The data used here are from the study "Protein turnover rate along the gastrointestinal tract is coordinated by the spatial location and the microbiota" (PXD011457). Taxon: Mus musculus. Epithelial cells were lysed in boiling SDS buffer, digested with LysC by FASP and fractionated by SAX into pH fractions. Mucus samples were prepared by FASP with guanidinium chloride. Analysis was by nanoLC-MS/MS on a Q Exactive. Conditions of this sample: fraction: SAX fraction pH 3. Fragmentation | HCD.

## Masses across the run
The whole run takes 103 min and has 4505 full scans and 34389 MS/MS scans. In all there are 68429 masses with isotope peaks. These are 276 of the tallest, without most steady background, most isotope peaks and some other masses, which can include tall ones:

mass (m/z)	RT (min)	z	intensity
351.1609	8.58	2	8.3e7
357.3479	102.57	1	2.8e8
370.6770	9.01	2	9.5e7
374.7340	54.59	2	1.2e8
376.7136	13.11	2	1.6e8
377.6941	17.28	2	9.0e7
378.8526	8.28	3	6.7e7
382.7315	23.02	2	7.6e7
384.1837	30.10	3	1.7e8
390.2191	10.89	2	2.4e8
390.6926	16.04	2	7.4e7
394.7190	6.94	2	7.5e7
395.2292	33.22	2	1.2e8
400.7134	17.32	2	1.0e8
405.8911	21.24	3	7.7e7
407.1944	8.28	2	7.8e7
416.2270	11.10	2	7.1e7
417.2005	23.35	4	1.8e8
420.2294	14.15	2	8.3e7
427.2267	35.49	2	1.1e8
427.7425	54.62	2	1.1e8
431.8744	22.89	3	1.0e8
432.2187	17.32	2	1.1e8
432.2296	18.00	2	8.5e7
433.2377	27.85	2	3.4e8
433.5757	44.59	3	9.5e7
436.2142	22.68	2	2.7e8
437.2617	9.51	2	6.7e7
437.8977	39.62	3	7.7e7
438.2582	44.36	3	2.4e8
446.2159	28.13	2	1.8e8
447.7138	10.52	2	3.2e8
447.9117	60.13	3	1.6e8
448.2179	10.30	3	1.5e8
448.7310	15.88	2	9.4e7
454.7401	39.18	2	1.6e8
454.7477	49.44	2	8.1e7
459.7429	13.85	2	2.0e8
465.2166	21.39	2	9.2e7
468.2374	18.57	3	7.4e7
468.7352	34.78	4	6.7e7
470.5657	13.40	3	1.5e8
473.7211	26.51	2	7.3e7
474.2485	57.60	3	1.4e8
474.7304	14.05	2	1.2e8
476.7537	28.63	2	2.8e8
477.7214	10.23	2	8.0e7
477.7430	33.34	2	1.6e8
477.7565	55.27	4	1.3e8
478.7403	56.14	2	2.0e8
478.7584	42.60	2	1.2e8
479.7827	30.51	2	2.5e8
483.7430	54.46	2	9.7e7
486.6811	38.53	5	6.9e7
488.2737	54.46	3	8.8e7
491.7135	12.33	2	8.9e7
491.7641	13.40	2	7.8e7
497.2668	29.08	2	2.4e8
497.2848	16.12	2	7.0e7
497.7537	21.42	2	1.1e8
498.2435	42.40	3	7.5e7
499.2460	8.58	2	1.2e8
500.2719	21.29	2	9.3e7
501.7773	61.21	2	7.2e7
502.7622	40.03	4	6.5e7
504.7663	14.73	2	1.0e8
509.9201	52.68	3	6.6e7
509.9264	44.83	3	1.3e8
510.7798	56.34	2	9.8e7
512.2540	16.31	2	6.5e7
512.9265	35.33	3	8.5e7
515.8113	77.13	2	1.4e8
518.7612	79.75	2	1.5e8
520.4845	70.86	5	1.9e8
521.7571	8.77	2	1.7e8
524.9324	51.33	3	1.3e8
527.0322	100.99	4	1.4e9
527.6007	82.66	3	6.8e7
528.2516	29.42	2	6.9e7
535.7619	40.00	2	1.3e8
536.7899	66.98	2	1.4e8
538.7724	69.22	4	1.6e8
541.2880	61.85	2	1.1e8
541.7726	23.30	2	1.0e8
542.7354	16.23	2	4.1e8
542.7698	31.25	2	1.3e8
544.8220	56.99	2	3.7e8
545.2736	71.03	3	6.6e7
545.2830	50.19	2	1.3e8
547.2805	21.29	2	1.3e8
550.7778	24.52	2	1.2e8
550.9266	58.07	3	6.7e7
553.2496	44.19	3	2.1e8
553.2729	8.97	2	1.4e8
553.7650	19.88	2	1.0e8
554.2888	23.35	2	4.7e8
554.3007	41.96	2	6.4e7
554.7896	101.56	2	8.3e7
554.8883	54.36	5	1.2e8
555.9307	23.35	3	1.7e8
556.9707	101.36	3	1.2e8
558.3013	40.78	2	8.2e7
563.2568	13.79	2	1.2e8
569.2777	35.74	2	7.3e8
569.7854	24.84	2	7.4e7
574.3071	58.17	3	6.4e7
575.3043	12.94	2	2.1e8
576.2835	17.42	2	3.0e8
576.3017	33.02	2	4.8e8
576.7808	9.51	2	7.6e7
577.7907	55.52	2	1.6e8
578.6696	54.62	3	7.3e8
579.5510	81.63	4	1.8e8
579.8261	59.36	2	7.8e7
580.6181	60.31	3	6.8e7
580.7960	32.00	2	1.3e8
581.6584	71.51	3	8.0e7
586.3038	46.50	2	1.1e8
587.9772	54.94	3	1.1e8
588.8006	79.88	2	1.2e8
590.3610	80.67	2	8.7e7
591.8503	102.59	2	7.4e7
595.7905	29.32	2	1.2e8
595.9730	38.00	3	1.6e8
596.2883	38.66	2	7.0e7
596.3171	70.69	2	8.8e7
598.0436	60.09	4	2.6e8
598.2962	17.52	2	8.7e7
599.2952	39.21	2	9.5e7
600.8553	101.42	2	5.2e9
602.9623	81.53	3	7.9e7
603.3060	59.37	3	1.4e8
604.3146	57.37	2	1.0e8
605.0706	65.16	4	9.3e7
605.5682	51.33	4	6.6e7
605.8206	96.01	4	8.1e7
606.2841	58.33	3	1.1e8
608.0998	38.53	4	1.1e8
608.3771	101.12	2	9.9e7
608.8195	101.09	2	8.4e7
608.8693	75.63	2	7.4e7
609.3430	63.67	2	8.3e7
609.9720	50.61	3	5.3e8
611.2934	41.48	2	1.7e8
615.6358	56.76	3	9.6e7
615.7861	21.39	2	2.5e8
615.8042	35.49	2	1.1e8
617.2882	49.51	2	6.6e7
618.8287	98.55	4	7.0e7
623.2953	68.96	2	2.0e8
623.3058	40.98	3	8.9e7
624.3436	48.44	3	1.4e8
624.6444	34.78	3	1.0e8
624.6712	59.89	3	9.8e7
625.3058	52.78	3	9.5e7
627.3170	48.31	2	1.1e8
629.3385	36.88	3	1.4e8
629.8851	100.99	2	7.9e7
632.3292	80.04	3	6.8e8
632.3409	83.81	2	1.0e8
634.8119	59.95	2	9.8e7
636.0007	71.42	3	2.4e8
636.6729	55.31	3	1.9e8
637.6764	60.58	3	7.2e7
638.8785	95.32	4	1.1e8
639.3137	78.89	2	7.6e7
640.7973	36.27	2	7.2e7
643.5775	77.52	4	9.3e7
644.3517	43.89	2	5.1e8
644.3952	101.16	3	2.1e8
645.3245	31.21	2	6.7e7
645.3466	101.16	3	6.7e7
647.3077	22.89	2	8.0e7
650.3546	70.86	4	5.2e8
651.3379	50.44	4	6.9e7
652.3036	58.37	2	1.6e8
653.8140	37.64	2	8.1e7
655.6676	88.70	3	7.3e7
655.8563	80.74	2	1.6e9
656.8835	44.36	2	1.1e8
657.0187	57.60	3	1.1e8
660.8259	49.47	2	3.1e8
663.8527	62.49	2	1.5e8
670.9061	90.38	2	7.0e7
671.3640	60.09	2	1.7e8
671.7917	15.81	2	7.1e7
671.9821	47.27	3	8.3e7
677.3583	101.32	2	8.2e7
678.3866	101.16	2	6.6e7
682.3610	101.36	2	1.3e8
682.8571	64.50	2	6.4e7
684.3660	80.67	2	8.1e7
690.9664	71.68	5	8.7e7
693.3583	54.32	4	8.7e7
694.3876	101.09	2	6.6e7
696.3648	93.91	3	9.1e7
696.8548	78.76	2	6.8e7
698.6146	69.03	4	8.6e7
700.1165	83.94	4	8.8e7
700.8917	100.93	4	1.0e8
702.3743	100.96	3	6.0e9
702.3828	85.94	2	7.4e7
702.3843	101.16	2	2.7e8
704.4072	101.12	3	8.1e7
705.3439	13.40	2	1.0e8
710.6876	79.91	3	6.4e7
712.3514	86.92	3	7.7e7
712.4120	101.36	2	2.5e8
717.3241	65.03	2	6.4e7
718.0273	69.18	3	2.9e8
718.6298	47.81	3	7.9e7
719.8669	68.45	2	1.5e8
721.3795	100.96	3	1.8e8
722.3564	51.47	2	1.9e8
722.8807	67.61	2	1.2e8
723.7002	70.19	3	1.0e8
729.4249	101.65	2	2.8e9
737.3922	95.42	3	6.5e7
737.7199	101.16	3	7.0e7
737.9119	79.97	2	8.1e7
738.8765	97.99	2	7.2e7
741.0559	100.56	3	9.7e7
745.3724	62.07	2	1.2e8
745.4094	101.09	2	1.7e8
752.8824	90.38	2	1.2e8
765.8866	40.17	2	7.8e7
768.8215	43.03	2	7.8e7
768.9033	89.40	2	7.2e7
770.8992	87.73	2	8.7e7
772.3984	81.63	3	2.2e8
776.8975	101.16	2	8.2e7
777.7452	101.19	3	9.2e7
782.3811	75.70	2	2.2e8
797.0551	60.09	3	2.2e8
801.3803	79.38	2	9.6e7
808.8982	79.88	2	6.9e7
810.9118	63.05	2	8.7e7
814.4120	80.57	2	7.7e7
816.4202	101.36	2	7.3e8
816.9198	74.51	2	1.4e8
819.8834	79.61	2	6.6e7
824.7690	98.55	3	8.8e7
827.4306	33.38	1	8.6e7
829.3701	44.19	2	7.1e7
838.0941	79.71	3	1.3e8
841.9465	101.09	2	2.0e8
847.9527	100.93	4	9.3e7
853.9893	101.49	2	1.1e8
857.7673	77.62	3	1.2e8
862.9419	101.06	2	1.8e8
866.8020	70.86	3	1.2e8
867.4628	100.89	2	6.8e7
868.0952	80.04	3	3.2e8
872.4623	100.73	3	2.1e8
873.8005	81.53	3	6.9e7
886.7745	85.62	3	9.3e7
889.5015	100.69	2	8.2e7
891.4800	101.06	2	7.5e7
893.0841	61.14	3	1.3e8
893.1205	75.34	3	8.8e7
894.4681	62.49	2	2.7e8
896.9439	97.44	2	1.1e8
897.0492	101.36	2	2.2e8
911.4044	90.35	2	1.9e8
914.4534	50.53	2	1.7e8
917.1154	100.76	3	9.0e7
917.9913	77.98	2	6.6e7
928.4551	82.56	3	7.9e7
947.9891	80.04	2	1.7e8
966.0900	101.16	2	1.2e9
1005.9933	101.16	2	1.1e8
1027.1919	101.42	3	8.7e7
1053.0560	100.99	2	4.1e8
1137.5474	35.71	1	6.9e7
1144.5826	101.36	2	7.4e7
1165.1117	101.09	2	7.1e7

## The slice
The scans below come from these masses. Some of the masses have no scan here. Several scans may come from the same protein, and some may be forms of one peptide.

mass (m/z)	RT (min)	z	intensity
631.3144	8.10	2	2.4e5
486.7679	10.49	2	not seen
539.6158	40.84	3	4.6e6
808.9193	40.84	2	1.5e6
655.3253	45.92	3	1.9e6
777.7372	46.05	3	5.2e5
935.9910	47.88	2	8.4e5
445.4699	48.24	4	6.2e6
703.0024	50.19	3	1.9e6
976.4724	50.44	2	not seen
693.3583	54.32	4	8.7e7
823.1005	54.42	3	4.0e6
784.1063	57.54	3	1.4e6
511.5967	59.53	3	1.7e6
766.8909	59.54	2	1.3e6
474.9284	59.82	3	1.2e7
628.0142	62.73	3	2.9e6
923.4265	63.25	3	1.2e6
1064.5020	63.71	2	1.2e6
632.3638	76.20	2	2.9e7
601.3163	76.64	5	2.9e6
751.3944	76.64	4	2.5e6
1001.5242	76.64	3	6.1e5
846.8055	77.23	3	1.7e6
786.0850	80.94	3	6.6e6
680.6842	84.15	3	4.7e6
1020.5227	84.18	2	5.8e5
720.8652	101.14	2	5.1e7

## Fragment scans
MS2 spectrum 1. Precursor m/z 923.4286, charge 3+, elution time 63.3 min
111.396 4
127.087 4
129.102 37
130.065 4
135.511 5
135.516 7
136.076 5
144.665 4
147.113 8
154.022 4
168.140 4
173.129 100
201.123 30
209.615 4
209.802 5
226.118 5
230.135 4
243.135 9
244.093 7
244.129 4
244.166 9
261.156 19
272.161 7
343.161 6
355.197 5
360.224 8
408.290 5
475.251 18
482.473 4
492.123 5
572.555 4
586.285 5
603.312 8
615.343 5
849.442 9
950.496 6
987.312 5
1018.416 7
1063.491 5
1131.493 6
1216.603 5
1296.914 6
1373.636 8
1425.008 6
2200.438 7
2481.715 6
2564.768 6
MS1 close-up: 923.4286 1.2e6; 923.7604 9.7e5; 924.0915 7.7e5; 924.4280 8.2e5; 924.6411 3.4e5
Peptide: SIADAEDRC[Carbamidomethyl]ILEGNNC[Carbamidomethyl]TFVQDVNK, confident
Fragment matches: 129.102 y1-H2O, 147.113 y1, 173.129 a2, 201.123 b2, 243.135 LE internal, 244.093 QD internal, 244.129 y2-NH3, 244.166 a3, 261.156 y2, 272.161 b3, 343.161 VQD internal, 360.224 y3, 475.251 y4, 586.285 y5-NH3, 603.312 y5, 849.442 y7, 950.496 y8, 1373.636 b12

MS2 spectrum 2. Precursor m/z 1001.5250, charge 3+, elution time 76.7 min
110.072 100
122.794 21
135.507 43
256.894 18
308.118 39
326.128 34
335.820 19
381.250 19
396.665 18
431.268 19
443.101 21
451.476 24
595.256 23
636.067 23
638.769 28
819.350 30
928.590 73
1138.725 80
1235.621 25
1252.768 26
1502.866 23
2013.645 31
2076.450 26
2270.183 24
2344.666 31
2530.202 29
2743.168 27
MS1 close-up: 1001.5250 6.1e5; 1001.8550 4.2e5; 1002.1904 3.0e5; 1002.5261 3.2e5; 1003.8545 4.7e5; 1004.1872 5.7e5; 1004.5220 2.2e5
Peptide: GMHPNKEEHESFVDINPLTGIILRGAK, fairly confident
Fragment matches: 110.072 Imm-H, 308.118 b3-H2O, 326.128 b3, 431.268 y4, 595.256 b10(2+), 638.769 b11(2+), 819.350 b14(2+), 928.590 y9, 1138.725 y11, 1252.768 y12

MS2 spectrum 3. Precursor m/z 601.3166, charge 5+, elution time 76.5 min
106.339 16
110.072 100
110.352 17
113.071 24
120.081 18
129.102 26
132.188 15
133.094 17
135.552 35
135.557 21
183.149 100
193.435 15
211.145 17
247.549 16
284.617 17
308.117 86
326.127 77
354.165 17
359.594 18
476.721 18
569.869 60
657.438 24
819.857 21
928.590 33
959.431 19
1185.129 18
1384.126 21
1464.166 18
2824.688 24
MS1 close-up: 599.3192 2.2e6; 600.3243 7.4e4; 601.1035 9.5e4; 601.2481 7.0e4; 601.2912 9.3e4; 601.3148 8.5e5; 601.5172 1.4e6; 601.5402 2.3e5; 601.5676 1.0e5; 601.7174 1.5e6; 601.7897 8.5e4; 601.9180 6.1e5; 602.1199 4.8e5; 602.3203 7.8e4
Peptide: GMHPNKEEHESFVDINPLTGIILRGAK, tentative
Fragment matches: 110.072 Imm-H, 120.081 Imm-F, 129.102 y1-H2O, 183.149 PL-CO internal, 211.145 PL internal, 308.117 b3-H2O, 326.127 b3, 569.869 y11(2+), 657.438 y6, 928.590 y9

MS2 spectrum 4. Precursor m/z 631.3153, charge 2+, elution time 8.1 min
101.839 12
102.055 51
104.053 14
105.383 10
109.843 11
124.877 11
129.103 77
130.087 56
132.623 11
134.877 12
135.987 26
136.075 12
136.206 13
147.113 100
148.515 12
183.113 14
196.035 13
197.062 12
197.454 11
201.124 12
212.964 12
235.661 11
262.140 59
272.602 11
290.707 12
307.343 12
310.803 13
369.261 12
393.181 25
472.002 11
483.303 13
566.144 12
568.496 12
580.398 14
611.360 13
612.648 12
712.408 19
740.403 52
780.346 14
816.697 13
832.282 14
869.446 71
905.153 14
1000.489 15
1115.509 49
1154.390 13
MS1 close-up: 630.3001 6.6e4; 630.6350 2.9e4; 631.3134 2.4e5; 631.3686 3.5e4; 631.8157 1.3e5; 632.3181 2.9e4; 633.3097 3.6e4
Peptide: RVLNQEEMDK, confident
Fragment matches: 102.055 Imm-E, 104.053 Imm-M, 129.103 y1-H2O, 130.087 y1-NH3, 147.113 y1, 262.140 y2, 369.261 b3, 393.181 y3, 483.303 b4, 611.360 b5, 712.408 a6, 740.403 b6, 869.446 b7, 1000.489 b8, 1115.509 b9

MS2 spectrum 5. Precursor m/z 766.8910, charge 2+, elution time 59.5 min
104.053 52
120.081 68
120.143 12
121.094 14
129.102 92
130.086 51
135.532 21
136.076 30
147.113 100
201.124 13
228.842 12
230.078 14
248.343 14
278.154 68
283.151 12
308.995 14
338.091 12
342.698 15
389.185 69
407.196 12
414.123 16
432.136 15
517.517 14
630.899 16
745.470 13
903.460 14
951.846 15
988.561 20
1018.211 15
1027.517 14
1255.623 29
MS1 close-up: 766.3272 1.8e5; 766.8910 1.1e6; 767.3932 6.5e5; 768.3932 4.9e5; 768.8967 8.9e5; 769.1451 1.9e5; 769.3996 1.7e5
Peptide: DNDSLAARLAVEMK, confident
Fragment matches: 104.053 Imm-M, 129.102 y1-H2O, 130.086 y1-NH3, 147.113 y1, 201.124 SL internal, 230.078 b2, 278.154 y2, 389.185 y3-H2O, 407.196 y3, 414.123 b4-H2O, 432.136 b4, 988.561 y9, 1027.517 b10, 1255.623 b12

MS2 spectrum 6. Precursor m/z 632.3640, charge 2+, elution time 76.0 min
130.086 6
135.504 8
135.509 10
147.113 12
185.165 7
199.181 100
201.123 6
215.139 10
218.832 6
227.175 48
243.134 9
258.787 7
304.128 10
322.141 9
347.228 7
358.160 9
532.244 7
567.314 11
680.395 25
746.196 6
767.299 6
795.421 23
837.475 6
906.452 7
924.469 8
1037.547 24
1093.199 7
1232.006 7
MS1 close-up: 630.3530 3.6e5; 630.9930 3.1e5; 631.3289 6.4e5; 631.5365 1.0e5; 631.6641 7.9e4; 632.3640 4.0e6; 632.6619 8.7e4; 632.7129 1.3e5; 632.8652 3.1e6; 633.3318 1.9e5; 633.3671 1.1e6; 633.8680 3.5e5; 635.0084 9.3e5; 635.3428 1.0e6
Peptide: LLLEDLGYTVK, confident
Fragment matches: 130.086 y1-NH3, 147.113 y1, 199.181 a2, 201.123 TV internal, 215.139 LE-CO internal, 227.175 b2, 243.134 LE internal, 304.128 GYT-H2O internal, 322.141 GYT internal, 347.228 y3, 358.160 LED internal, 567.314 y5, 680.395 y6, 795.421 y7, 906.452 y8-H2O, 924.469 y8, 1037.547 y9

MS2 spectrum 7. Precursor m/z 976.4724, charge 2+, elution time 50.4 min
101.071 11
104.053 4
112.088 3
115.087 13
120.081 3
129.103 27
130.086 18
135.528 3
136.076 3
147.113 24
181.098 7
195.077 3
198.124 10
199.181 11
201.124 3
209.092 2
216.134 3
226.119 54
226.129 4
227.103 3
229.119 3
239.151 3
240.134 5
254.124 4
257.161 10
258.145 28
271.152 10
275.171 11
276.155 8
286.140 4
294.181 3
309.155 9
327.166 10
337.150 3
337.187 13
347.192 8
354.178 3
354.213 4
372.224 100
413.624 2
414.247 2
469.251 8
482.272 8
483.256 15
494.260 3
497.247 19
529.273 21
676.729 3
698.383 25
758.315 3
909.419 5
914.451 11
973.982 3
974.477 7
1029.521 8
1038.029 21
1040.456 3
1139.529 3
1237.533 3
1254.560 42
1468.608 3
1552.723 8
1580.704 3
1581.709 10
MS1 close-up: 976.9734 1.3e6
Peptide: RNPEPWEMVDPTQPQK, confident
Fragment matches: 101.071 Imm-Q, 104.053 Imm-M, 112.088 Imm-R-NH3, 129.103 y1-H2O, 130.086 y1-NH3, 147.113 y1, 198.124 QP-CO internal, 209.092 PE-H2O internal, 226.119 QP internal, 227.103 PE internal, 254.124 b2-NH3, 257.161 y2-H2O, 258.145 y2-NH3, 271.152 b2, 275.171 y2, 309.155 PTQ-H2O internal, 327.166 PTQ internal, 354.178 QPQ internal, 354.213 y3-H2O, 372.224 y3, 469.251 a4, 482.272 y4-H2O, 483.256 y4-NH3, 497.247 b4, 698.383 y6, 758.315 PWEMVD internal, 909.419 b7, 1040.456 b8, 1139.529 b9, 1237.533 b10-NH3, 1254.560 b10, 1552.723 a13, 1580.704 b13

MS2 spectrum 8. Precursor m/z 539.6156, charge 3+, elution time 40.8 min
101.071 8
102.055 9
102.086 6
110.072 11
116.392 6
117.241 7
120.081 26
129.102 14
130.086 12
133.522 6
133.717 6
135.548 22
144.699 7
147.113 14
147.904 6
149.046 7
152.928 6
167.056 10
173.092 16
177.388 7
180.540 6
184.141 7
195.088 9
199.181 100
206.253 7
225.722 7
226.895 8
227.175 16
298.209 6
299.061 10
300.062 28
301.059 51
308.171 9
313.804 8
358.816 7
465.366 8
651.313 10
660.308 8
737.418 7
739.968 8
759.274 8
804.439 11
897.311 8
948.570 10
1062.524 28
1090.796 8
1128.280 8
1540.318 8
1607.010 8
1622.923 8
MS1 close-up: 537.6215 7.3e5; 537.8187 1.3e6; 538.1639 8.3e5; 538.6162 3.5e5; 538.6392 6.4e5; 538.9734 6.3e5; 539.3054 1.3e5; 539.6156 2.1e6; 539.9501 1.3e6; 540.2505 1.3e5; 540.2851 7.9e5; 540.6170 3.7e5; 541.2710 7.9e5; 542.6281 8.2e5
Peptide: LLAEQEELERQMK, fairly confident
Fragment matches: 101.071 Imm-Q, 102.055 Imm-E, 129.102 y1-H2O, 130.086 y1-NH3, 147.113 y1, 199.181 a2, 227.175 b2, 298.209 b3, 651.313 y10-H2O(2+), 804.439 y6, 1062.524 y8

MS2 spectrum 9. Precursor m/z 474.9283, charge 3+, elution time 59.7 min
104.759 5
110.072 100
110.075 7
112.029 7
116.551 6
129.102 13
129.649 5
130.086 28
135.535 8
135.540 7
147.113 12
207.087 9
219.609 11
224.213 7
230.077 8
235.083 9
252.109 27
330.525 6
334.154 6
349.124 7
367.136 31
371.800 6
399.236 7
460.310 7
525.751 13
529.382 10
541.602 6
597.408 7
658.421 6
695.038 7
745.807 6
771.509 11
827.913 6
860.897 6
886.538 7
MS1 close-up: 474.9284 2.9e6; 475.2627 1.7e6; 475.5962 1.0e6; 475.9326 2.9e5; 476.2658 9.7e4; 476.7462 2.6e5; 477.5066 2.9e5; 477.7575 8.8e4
Peptide: HNDVADLERLLK, confident
Fragment matches: 110.072 Imm-H, 129.102 y1-H2O, 130.086 y1-NH3, 147.113 y1, 230.077 ND internal, 235.083 b2-NH3, 252.109 b2, 349.124 b3-H2O, 367.136 b3, 399.236 LER internal, 525.751 b9(2+), 529.382 y4, 658.421 y5, 771.509 y6, 886.538 y7

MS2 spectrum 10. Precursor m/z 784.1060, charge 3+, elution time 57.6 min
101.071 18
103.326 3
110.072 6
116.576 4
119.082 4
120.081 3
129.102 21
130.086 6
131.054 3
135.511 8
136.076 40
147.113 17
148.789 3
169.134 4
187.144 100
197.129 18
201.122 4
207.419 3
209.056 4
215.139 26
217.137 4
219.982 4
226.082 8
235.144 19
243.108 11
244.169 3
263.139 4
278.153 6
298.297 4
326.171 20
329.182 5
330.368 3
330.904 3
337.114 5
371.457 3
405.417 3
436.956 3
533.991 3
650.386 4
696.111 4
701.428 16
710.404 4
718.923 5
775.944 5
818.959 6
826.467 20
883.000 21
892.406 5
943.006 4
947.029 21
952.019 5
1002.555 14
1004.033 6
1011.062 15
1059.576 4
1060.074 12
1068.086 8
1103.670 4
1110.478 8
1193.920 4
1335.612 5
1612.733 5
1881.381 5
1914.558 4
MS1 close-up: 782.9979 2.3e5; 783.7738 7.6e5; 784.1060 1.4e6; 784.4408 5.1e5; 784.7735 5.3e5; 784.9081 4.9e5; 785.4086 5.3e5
Peptide: TLNQQLTNHIRESLPTLRSK as its M+1 isotope, confident
Fragment matches: 101.071 Imm-Q, 110.072 Imm-H, 129.102 y1-H2O, 130.086 y1-NH3, 147.113 y1, 187.144 a2, 197.129 b2-H2O, 201.122 SL internal, 215.139 b2, 243.108 NQ internal, 329.182 b3, 650.386 y11(2+), 701.428 y6, 710.404 y12-NH3(2+), 718.923 y12(2+), 775.944 y13(2+), 826.467 y14(2+), 883.000 y15(2+), 947.029 y16(2+), 1002.555 y17-NH3(2+), 1011.062 y17(2+), 1059.576 y18-NH3(2+), 1060.074 y18-NH3(2+) isotope, 1068.086 y18(2+)

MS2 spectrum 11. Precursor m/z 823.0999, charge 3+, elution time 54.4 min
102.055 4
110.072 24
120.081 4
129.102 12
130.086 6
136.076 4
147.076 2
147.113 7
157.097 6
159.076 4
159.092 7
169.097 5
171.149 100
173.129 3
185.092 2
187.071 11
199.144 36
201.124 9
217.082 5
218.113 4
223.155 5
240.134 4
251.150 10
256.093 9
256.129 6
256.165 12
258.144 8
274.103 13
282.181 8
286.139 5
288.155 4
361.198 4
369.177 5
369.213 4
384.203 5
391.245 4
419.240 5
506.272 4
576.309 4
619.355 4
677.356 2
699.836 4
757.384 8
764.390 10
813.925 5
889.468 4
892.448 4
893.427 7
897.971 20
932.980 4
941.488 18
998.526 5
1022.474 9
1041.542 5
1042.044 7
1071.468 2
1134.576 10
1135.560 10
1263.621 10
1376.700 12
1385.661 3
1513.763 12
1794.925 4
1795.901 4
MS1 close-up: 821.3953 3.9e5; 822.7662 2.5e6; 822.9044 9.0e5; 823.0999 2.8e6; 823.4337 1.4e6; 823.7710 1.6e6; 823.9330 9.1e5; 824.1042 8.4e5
Peptide: VVGESLSPALHLQLEESTGSREK as its M+1 isotope, confident
Fragment matches: 102.055 Imm-E, 110.072 Imm-H, 129.102 y1-H2O, 130.086 y1-NH3, 147.113 y1, 157.097 VG internal, 159.076 TG internal, 169.097 PA internal, 171.149 a2, 173.129 SL-CO internal, 185.092 SP internal, 187.071 GE internal, 199.144 b2, 201.124 SL internal, 217.082 ES internal, 223.155 LH-CO internal, 251.150 LH internal, 256.093 GES-H2O internal, 256.129 SPA internal, 256.165 b3, 258.144 y2-H2O, 274.103 GES internal, 282.181 PAL internal, 286.139 VGE internal, 288.155 SLS internal, 369.213 LSPA internal, 419.240 PALH internal, 576.309 y5, 677.356 y6, 757.384 y13(2+), 764.390 y7, 813.925 y14(2+), 893.427 y8, 897.971 y16(2+), 932.980 y17-NH3(2+), 941.488 y17(2+), 1022.474 y9, 1041.542 y19(2+), 1042.044 y19(2+) isotope, 1134.576 y21(2+), 1135.560 y10, 1263.621 y11, 1376.700 y12, 1513.763 y13, 1794.925 y16

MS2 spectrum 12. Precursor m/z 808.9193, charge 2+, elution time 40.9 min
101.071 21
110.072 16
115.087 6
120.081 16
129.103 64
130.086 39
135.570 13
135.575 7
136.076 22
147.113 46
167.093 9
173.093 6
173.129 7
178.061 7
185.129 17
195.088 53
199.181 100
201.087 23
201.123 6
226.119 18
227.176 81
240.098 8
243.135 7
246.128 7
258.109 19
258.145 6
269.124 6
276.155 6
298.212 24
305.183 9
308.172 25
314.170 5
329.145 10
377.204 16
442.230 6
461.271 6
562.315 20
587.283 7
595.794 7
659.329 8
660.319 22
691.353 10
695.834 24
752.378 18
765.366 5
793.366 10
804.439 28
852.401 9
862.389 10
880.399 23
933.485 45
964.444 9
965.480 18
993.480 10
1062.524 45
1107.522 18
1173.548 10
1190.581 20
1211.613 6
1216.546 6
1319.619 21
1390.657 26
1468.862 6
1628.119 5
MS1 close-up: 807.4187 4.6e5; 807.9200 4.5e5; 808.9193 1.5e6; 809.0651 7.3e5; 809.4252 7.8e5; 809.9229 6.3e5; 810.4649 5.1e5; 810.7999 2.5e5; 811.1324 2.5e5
Same neutral mass as scan 8, at another charge and at about the same time. The peaks in common include scan 8's b2, b3, y1, y6 and y8.
Peptide: LLAEQEELERQMK, confident
Fragment matches: 101.071 Imm-Q, 129.103 y1-H2O, 130.086 y1-NH3, 147.113 y1, 173.093 AE-CO internal, 185.129 LA internal, 199.181 a2, 201.087 AE internal, 227.176 b2, 240.098 EQ-H2O internal, 243.135 EL internal, 258.109 EQ internal, 298.212 b3, 314.170 LAE internal, 329.145 AEQ internal, 442.230 LAEQ internal, 562.315 y4, 587.283 y9-NH3(2+), 595.794 y9(2+), 660.319 y10(2+), 691.353 y5, 695.834 y11(2+), 752.378 y12(2+), 804.439 y6, 933.485 y7, 1062.524 y8, 1173.548 y9-NH3, 1190.581 y9, 1211.613 b10, 1319.619 y10, 1390.657 y11

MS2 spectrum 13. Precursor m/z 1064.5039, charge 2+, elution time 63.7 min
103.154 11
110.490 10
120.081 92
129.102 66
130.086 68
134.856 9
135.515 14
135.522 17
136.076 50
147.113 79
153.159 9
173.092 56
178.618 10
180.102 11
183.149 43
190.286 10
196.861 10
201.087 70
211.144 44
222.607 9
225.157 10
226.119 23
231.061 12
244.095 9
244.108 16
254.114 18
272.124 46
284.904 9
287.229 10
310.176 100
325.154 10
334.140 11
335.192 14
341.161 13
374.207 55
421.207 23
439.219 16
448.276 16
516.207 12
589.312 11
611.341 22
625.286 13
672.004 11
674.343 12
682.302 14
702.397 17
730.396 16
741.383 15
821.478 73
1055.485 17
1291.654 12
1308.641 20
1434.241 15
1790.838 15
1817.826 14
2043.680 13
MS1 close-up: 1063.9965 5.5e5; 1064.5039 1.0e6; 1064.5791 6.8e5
Peptide: EAAFDDAVEERVINEEYK as its M+1 isotope, fairly confident
Fragment matches: 120.081 Imm-F, 129.102 y1-H2O, 130.086 y1-NH3, 136.076 Imm-Y, 147.113 y1, 173.092 a2, 201.087 b2, 231.061 DD internal, 244.095 NE internal, 254.114 b3-H2O, 272.124 b3, 310.176 y2, 334.140 AFD internal, 421.207 y3-H2O, 439.219 y3, 516.207 b5-H2O, 682.302 y5, 1055.485 prec-NH3(2+), 1308.641 y10, 1817.826 b16

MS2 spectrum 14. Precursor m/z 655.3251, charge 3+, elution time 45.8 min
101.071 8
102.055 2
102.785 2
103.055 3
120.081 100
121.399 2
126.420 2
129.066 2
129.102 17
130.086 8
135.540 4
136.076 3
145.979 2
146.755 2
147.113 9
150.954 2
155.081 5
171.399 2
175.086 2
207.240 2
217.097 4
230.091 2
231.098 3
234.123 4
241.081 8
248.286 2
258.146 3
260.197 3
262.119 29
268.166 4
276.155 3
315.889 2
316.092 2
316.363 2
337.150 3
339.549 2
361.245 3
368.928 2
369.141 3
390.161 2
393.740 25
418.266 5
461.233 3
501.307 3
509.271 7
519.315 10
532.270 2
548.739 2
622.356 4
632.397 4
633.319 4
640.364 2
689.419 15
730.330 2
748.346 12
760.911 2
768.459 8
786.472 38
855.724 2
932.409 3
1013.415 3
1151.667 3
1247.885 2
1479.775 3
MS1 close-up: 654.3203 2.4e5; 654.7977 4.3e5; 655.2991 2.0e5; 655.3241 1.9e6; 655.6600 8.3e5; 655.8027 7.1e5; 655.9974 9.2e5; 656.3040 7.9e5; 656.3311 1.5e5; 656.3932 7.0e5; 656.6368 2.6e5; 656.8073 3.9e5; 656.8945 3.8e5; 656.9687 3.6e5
Peptide: EEQNKEDGTFPGLTGTLK, fairly confident
Fragment matches: 101.071 Imm-Q, 102.055 a1, 120.081 Imm-F, 129.102 y1-H2O, 130.086 y1-NH3, 147.113 y1, 155.081 PG internal, 231.098 a2, 241.081 b2-H2O, 258.146 KE internal, 260.197 y2, 268.166 PGL internal, 361.245 y3, 369.141 b3-H2O, 393.740 y8(2+), 418.266 y4, 501.307 y5-H2O, 519.315 y5, 632.397 y6, 689.419 y7, 768.459 y8-H2O, 786.472 y8, 1013.415 b9-H2O

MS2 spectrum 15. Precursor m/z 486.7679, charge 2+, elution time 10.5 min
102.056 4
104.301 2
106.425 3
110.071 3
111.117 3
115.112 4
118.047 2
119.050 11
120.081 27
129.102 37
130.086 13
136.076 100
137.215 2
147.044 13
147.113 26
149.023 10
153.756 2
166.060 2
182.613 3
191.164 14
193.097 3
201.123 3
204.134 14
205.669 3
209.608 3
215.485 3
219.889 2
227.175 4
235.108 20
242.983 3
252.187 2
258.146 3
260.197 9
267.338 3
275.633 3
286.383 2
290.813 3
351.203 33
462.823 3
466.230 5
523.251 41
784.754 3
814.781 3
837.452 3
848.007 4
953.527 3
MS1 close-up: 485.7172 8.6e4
Peptide: unidentified

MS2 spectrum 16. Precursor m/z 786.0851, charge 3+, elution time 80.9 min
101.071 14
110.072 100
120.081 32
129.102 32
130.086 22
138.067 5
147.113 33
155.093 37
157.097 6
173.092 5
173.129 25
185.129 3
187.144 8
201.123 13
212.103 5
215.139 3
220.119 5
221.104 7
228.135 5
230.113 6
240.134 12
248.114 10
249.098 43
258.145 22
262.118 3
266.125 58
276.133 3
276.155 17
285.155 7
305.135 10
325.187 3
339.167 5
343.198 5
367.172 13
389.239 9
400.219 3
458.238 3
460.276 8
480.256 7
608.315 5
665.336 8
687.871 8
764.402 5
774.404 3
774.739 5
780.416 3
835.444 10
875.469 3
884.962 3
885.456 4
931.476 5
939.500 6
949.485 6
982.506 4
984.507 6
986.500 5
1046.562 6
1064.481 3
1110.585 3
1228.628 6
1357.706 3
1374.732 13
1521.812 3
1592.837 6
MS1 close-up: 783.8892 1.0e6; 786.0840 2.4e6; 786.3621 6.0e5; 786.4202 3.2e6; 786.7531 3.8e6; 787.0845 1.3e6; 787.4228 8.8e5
Peptide: HQTLQGVAFPISRDAFQALEK, confident
Fragment matches: 101.071 Imm-Q, 110.072 Imm-H, 120.081 Imm-F, 129.102 y1-H2O, 130.086 y1-NH3, 147.113 y1, 157.097 GV internal, 173.129 IS-CO internal, 185.129 AL internal, 187.144 TL-CO internal, 201.123 IS internal, 212.103 QT-H2O internal, 215.139 TL internal, 228.135 GVA internal, 230.113 QT internal, 248.114 b2-H2O, 249.098 b2-NH3, 258.145 y2-H2O, 266.125 b2, 276.133 FQ internal, 276.155 y2, 285.155 QGV internal, 325.187 QTL-H2O internal, 343.198 QTL internal, 367.172 b3, 389.239 y3, 400.219 TLQG internal, 460.276 y4, 480.256 b4, 608.315 b5, 665.336 b6, 687.871 y12(2+), 764.402 b7, 780.416 prec-NH3(3+), 835.444 b8, 884.962 b16(2+), 982.506 b9, 984.507 b18(2+), 1357.706 y12-NH3, 1374.732 y12, 1521.812 y13, 1592.837 y14

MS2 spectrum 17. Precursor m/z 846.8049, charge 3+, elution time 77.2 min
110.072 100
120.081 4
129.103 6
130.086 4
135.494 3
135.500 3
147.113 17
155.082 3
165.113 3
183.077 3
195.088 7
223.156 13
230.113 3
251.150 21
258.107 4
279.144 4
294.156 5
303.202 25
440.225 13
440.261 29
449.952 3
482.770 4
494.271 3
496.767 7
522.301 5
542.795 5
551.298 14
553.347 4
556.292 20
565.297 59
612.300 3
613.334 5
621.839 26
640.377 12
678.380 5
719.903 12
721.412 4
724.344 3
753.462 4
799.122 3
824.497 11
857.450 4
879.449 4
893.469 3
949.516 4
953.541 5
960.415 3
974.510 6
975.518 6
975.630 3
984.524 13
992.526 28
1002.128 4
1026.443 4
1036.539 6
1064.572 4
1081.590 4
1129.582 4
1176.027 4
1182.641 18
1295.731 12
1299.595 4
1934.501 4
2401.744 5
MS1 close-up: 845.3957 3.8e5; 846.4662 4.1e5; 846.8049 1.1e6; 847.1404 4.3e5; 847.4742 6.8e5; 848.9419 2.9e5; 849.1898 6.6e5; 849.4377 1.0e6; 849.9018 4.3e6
Peptide: EAAHSNRILHLLTQEALSIHGVK as its M+1 isotope, confident
Fragment matches: 110.072 Imm-H, 129.103 y1-H2O, 130.086 y1-NH3, 147.113 y1, 183.077 b2-H2O, 195.088 HG internal, 223.156 LH-CO internal, 230.113 TQ internal, 251.150 LH internal, 258.107 QE internal, 294.156 HGV internal, 303.202 y3, 440.225 b8(2+), 440.261 y4, 496.767 b9(2+), 553.347 y5, 556.292 b10-H2O(2+), 565.297 b10(2+), 621.839 b11(2+), 640.377 y6, 678.380 b12(2+), 719.903 b13-H2O(2+), 753.462 y7, 824.497 y8, 857.450 b15(2+), 879.449 b8, 949.516 b17(2+), 953.541 y9, 974.510 b9-H2O, 975.518 b9-H2O isotope, 984.524 b18-NH3(2+), 992.526 b9, 1064.572 y10-NH3, 1081.590 y10, 1129.582 b10, 1182.641 y11, 1295.731 y12

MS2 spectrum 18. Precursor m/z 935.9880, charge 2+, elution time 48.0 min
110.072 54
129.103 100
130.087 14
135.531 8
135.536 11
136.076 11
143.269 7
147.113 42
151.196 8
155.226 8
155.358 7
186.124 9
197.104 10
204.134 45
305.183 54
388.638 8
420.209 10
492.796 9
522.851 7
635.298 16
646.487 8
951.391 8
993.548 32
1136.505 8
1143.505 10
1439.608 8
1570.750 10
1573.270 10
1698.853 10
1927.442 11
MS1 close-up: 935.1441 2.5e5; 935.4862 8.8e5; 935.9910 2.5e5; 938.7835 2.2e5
Peptide: KLIGRYFDEISQDTGK as its M+1 isotope, fairly confident
Fragment matches: 129.103 y1-H2O, 130.087 y1-NH3, 136.076 Imm-Y, 147.113 y1, 186.124 y2-H2O, 204.134 y2, 305.183 y3, 420.209 y4, 635.298 y6, 993.548 b8

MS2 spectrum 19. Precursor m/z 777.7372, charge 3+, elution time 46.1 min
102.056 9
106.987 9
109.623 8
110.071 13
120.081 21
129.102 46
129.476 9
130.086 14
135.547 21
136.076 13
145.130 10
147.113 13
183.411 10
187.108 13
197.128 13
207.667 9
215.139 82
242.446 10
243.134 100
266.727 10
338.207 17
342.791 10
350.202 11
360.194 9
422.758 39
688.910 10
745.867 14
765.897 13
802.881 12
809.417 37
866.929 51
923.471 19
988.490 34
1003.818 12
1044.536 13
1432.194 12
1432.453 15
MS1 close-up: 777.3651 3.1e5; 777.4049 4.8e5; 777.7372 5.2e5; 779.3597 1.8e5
Peptide: ELLELDSVETGGQDSVRQARK as its M+1 isotope, fairly confident
Fragment matches: 102.056 a1, 129.102 y1-H2O, 130.086 y1-NH3, 147.113 y1, 187.108 SV internal, 215.139 a2, 243.134 b2, 338.207 b3-H2O, 422.758 y7(2+), 765.897 y14(2+), 809.417 y15(2+), 866.929 y16(2+), 923.471 y17(2+), 1044.536 y19(2+)

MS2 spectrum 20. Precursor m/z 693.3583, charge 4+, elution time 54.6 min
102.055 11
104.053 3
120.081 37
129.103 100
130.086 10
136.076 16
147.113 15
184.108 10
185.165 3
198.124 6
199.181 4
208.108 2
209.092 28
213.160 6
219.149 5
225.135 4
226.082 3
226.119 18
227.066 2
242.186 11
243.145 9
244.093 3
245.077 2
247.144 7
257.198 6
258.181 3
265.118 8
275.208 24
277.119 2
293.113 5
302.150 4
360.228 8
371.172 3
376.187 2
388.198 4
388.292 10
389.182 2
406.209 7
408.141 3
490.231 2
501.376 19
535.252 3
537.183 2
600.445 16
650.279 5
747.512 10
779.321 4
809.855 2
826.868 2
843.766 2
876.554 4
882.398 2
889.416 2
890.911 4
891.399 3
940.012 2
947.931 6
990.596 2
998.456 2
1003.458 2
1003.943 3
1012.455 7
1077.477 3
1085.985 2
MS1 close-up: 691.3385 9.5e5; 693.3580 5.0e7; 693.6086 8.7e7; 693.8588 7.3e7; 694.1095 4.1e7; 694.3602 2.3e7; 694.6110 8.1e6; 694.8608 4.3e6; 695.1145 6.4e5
Peptide: no peptide assigned

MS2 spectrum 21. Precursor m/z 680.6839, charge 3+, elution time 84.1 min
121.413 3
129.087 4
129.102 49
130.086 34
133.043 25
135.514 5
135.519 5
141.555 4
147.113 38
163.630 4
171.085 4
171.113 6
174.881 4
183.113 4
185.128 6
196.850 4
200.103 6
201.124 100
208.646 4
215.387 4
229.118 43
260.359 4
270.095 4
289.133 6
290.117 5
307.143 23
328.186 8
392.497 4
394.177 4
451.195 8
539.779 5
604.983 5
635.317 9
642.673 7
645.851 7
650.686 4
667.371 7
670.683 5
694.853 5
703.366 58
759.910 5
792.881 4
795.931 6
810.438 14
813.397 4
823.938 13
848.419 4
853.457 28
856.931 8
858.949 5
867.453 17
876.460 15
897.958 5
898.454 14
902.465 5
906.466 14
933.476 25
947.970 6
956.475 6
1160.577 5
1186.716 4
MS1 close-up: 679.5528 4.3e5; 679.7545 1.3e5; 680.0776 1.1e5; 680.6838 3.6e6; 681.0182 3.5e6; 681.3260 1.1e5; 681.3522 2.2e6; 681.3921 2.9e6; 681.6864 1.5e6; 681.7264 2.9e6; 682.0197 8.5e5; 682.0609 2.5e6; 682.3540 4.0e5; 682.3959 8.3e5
Peptide: DIVALMTRRAYDLAGSC[Carbamidomethyl]K, confident
Fragment matches: 129.102 y1-H2O, 130.086 y1-NH3, 133.043 Imm-C(cam), 147.113 y1, 171.113 VA internal, 185.128 AL internal, 201.124 a2, 229.118 b2, 289.133 y2-H2O, 290.117 y2-NH3, 307.143 y2, 328.186 b3, 394.177 y3, 451.195 y4, 635.317 y6, 645.851 b11(2+), 694.853 b12-NH3(2+), 703.366 b12(2+), 759.910 b13(2+), 823.938 b15(2+), 848.419 y15-NH3(2+), 856.931 y15(2+), 867.453 b16(2+), 897.958 y16-NH3(2+), 906.466 y16(2+)

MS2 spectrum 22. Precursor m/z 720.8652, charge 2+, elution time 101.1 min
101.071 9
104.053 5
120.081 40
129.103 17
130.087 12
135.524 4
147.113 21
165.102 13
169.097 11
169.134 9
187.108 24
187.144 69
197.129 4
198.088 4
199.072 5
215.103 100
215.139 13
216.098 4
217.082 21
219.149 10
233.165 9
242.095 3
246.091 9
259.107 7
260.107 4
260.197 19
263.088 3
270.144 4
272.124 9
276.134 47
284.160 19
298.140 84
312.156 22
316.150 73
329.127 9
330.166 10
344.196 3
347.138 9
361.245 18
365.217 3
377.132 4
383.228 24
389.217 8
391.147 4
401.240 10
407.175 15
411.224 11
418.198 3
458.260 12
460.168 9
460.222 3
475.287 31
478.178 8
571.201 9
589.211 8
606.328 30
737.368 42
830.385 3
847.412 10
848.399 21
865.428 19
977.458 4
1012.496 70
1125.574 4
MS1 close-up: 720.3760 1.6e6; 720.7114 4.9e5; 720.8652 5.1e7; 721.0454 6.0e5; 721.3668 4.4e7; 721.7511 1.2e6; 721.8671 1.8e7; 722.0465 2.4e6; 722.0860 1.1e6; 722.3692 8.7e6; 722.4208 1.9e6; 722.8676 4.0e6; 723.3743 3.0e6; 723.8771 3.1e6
Peptide: VDTIFQMMNTLK, confident
Fragment matches: 101.071 Imm-Q, 104.053 Imm-M, 120.081 Imm-F, 129.103 y1-H2O, 130.087 y1-NH3, 147.113 y1, 187.108 a2, 187.144 TI-CO internal, 197.129 TI-H2O internal, 198.088 NT-H2O internal, 199.072 DT-H2O internal, 215.103 b2, 215.139 TI internal, 216.098 NT internal, 217.082 DT internal, 246.091 MN internal, 260.107 QM internal, 260.197 y2, 263.088 MM internal, 276.134 FQ internal, 298.140 b3-H2O, 312.156 DTI-H2O internal, 316.150 b3, 329.127 MNT-H2O internal, 330.166 DTI internal, 347.138 MNT internal, 361.245 y3, 377.132 MMN internal, 389.217 IFQ internal, 391.147 QMM internal, 407.175 FQM internal, 411.224 b4-H2O, 458.260 y4-NH3, 460.222 MNTL internal, 475.287 y4, 478.178 MMNT internal, 606.328 y5, 737.368 y6, 847.412 y7-H2O, 848.399 y7-NH3, 865.428 y7, 1012.496 y8, 1125.574 y9

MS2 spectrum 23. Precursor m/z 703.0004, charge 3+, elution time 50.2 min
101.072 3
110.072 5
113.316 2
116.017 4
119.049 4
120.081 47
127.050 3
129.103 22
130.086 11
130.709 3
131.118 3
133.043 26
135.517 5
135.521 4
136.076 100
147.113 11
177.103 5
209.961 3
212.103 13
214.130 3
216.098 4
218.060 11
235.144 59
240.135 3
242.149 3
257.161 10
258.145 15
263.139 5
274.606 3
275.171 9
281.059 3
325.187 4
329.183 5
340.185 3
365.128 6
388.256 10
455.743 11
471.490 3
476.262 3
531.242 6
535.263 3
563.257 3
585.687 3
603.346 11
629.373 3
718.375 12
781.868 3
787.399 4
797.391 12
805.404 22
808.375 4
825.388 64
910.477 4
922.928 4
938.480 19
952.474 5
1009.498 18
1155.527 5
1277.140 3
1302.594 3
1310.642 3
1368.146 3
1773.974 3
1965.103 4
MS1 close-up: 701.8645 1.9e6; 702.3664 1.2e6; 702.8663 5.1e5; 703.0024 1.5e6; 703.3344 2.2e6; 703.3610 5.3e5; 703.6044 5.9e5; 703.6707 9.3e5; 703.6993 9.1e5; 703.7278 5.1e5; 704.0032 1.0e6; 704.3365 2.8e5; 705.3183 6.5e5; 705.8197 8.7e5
Peptide: YVGRYGEIC[Carbamidomethyl]GFSDTNLQK, confident
Fragment matches: 101.072 Imm-Q, 120.081 Imm-F, 129.103 y1-H2O, 130.086 y1-NH3, 133.043 Imm-C(cam), 136.076 Imm-Y, 147.113 y1, 214.130 GR internal, 216.098 TN internal, 218.060 C[Carbamidomethyl]G internal, 235.144 a2, 242.149 LQ internal, 257.161 y2-H2O, 258.145 y2-NH3, 263.139 b2, 275.171 y2, 329.183 TNL internal, 365.128 C[Carbamidomethyl]GF internal, 388.256 y3, 476.262 b4, 603.346 y5, 718.375 y6, 787.399 y7-H2O, 797.391 a7, 805.404 y7, 825.388 b7, 910.477 a8, 922.928 y16(2+), 938.480 b8, 952.474 y8, 1009.498 y9, 1155.527 b10, 1302.594 b11

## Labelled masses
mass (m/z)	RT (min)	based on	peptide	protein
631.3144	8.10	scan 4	RVLNQEEMDK	Casp1
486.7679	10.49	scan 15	unassigned	-
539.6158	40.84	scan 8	LLAEQEELERQMK	Swap70
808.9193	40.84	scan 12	LLAEQEELERQMK	Swap70
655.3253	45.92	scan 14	EEQNKEDGTFPGLTGTLK	Casp1
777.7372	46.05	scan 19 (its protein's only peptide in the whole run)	ELLELDSVETGGQDSVRQARK as its M+1 isotope	Bag4 (rests on one peptide)
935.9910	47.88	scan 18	KLIGRYFDEISQDTGK as its M+1 isotope	Etf1
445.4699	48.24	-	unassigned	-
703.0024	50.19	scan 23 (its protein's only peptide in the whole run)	YVGRYGEIC[Carbamidomethyl]GFSDTNLQK	Nlrx1 (rests on one peptide)
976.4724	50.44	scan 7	RNPEPWEMVDPTQPQK	Nmes1
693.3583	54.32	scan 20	unassigned	-
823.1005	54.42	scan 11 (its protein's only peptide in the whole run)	VVGESLSPALHLQLEESTGSREK as its M+1 isotope	Sptlc1 (rests on one peptide)
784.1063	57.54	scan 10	TLNQQLTNHIRESLPTLRSK as its M+1 isotope	Dnm2
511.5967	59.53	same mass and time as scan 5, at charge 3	DNDSLAARLAVEMK	Aldh18a1
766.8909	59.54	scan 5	DNDSLAARLAVEMK	Aldh18a1
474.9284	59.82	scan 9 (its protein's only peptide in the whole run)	HNDVADLERLLK	Sptlc1 (rests on one peptide)
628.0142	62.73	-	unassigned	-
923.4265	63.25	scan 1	SIADAEDRC[Carbamidomethyl]ILEGNNC[Carbamidomethyl]TFVQDVNK	Mtpap
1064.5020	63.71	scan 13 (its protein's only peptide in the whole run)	EAAFDDAVEERVINEEYK as its M+1 isotope	Rbbp4 (rests on one peptide)
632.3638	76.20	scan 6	LLLEDLGYTVK	Casp1
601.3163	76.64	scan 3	GMHPNKEEHESFVDINPLTGIILRGAK (uncertain)	Scarb2, if the peptide is right
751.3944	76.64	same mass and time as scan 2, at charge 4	GMHPNKEEHESFVDINPLTGIILRGAK	Scarb2
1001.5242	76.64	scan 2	GMHPNKEEHESFVDINPLTGIILRGAK	Scarb2
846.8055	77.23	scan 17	EAAHSNRILHLLTQEALSIHGVK as its M+1 isotope	Aldh18a1
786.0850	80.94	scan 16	HQTLQGVAFPISRDAFQALEK	Twf1
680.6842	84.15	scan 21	DIVALMTRRAYDLAGSC[Carbamidomethyl]K	Top2b
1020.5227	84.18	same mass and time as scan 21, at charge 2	DIVALMTRRAYDLAGSC[Carbamidomethyl]K	Top2b
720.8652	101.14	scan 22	VDTIFQMMNTLK	Casp1

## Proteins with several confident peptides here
- Scans 4, 6, 14 and 22: 4 peptides of Caspase-1 (Casp1, P29452). These scans cover residues 33-42, 116-133, 190-200 and 257-268 of its 402 residues.
- Scans 5 and 17: 2 peptides of Delta-1-pyrroline-5-carboxylate synthase (Aldh18a1, Q9Z110). These scans cover residues 245-258 and 508-530 of its 795 residues.
- Scans 9 and 11: 2 peptides of Serine palmitoyltransferase 1 (Sptlc1, O35704). These scans cover residues 211-222 and 385-407 of its 473 residues.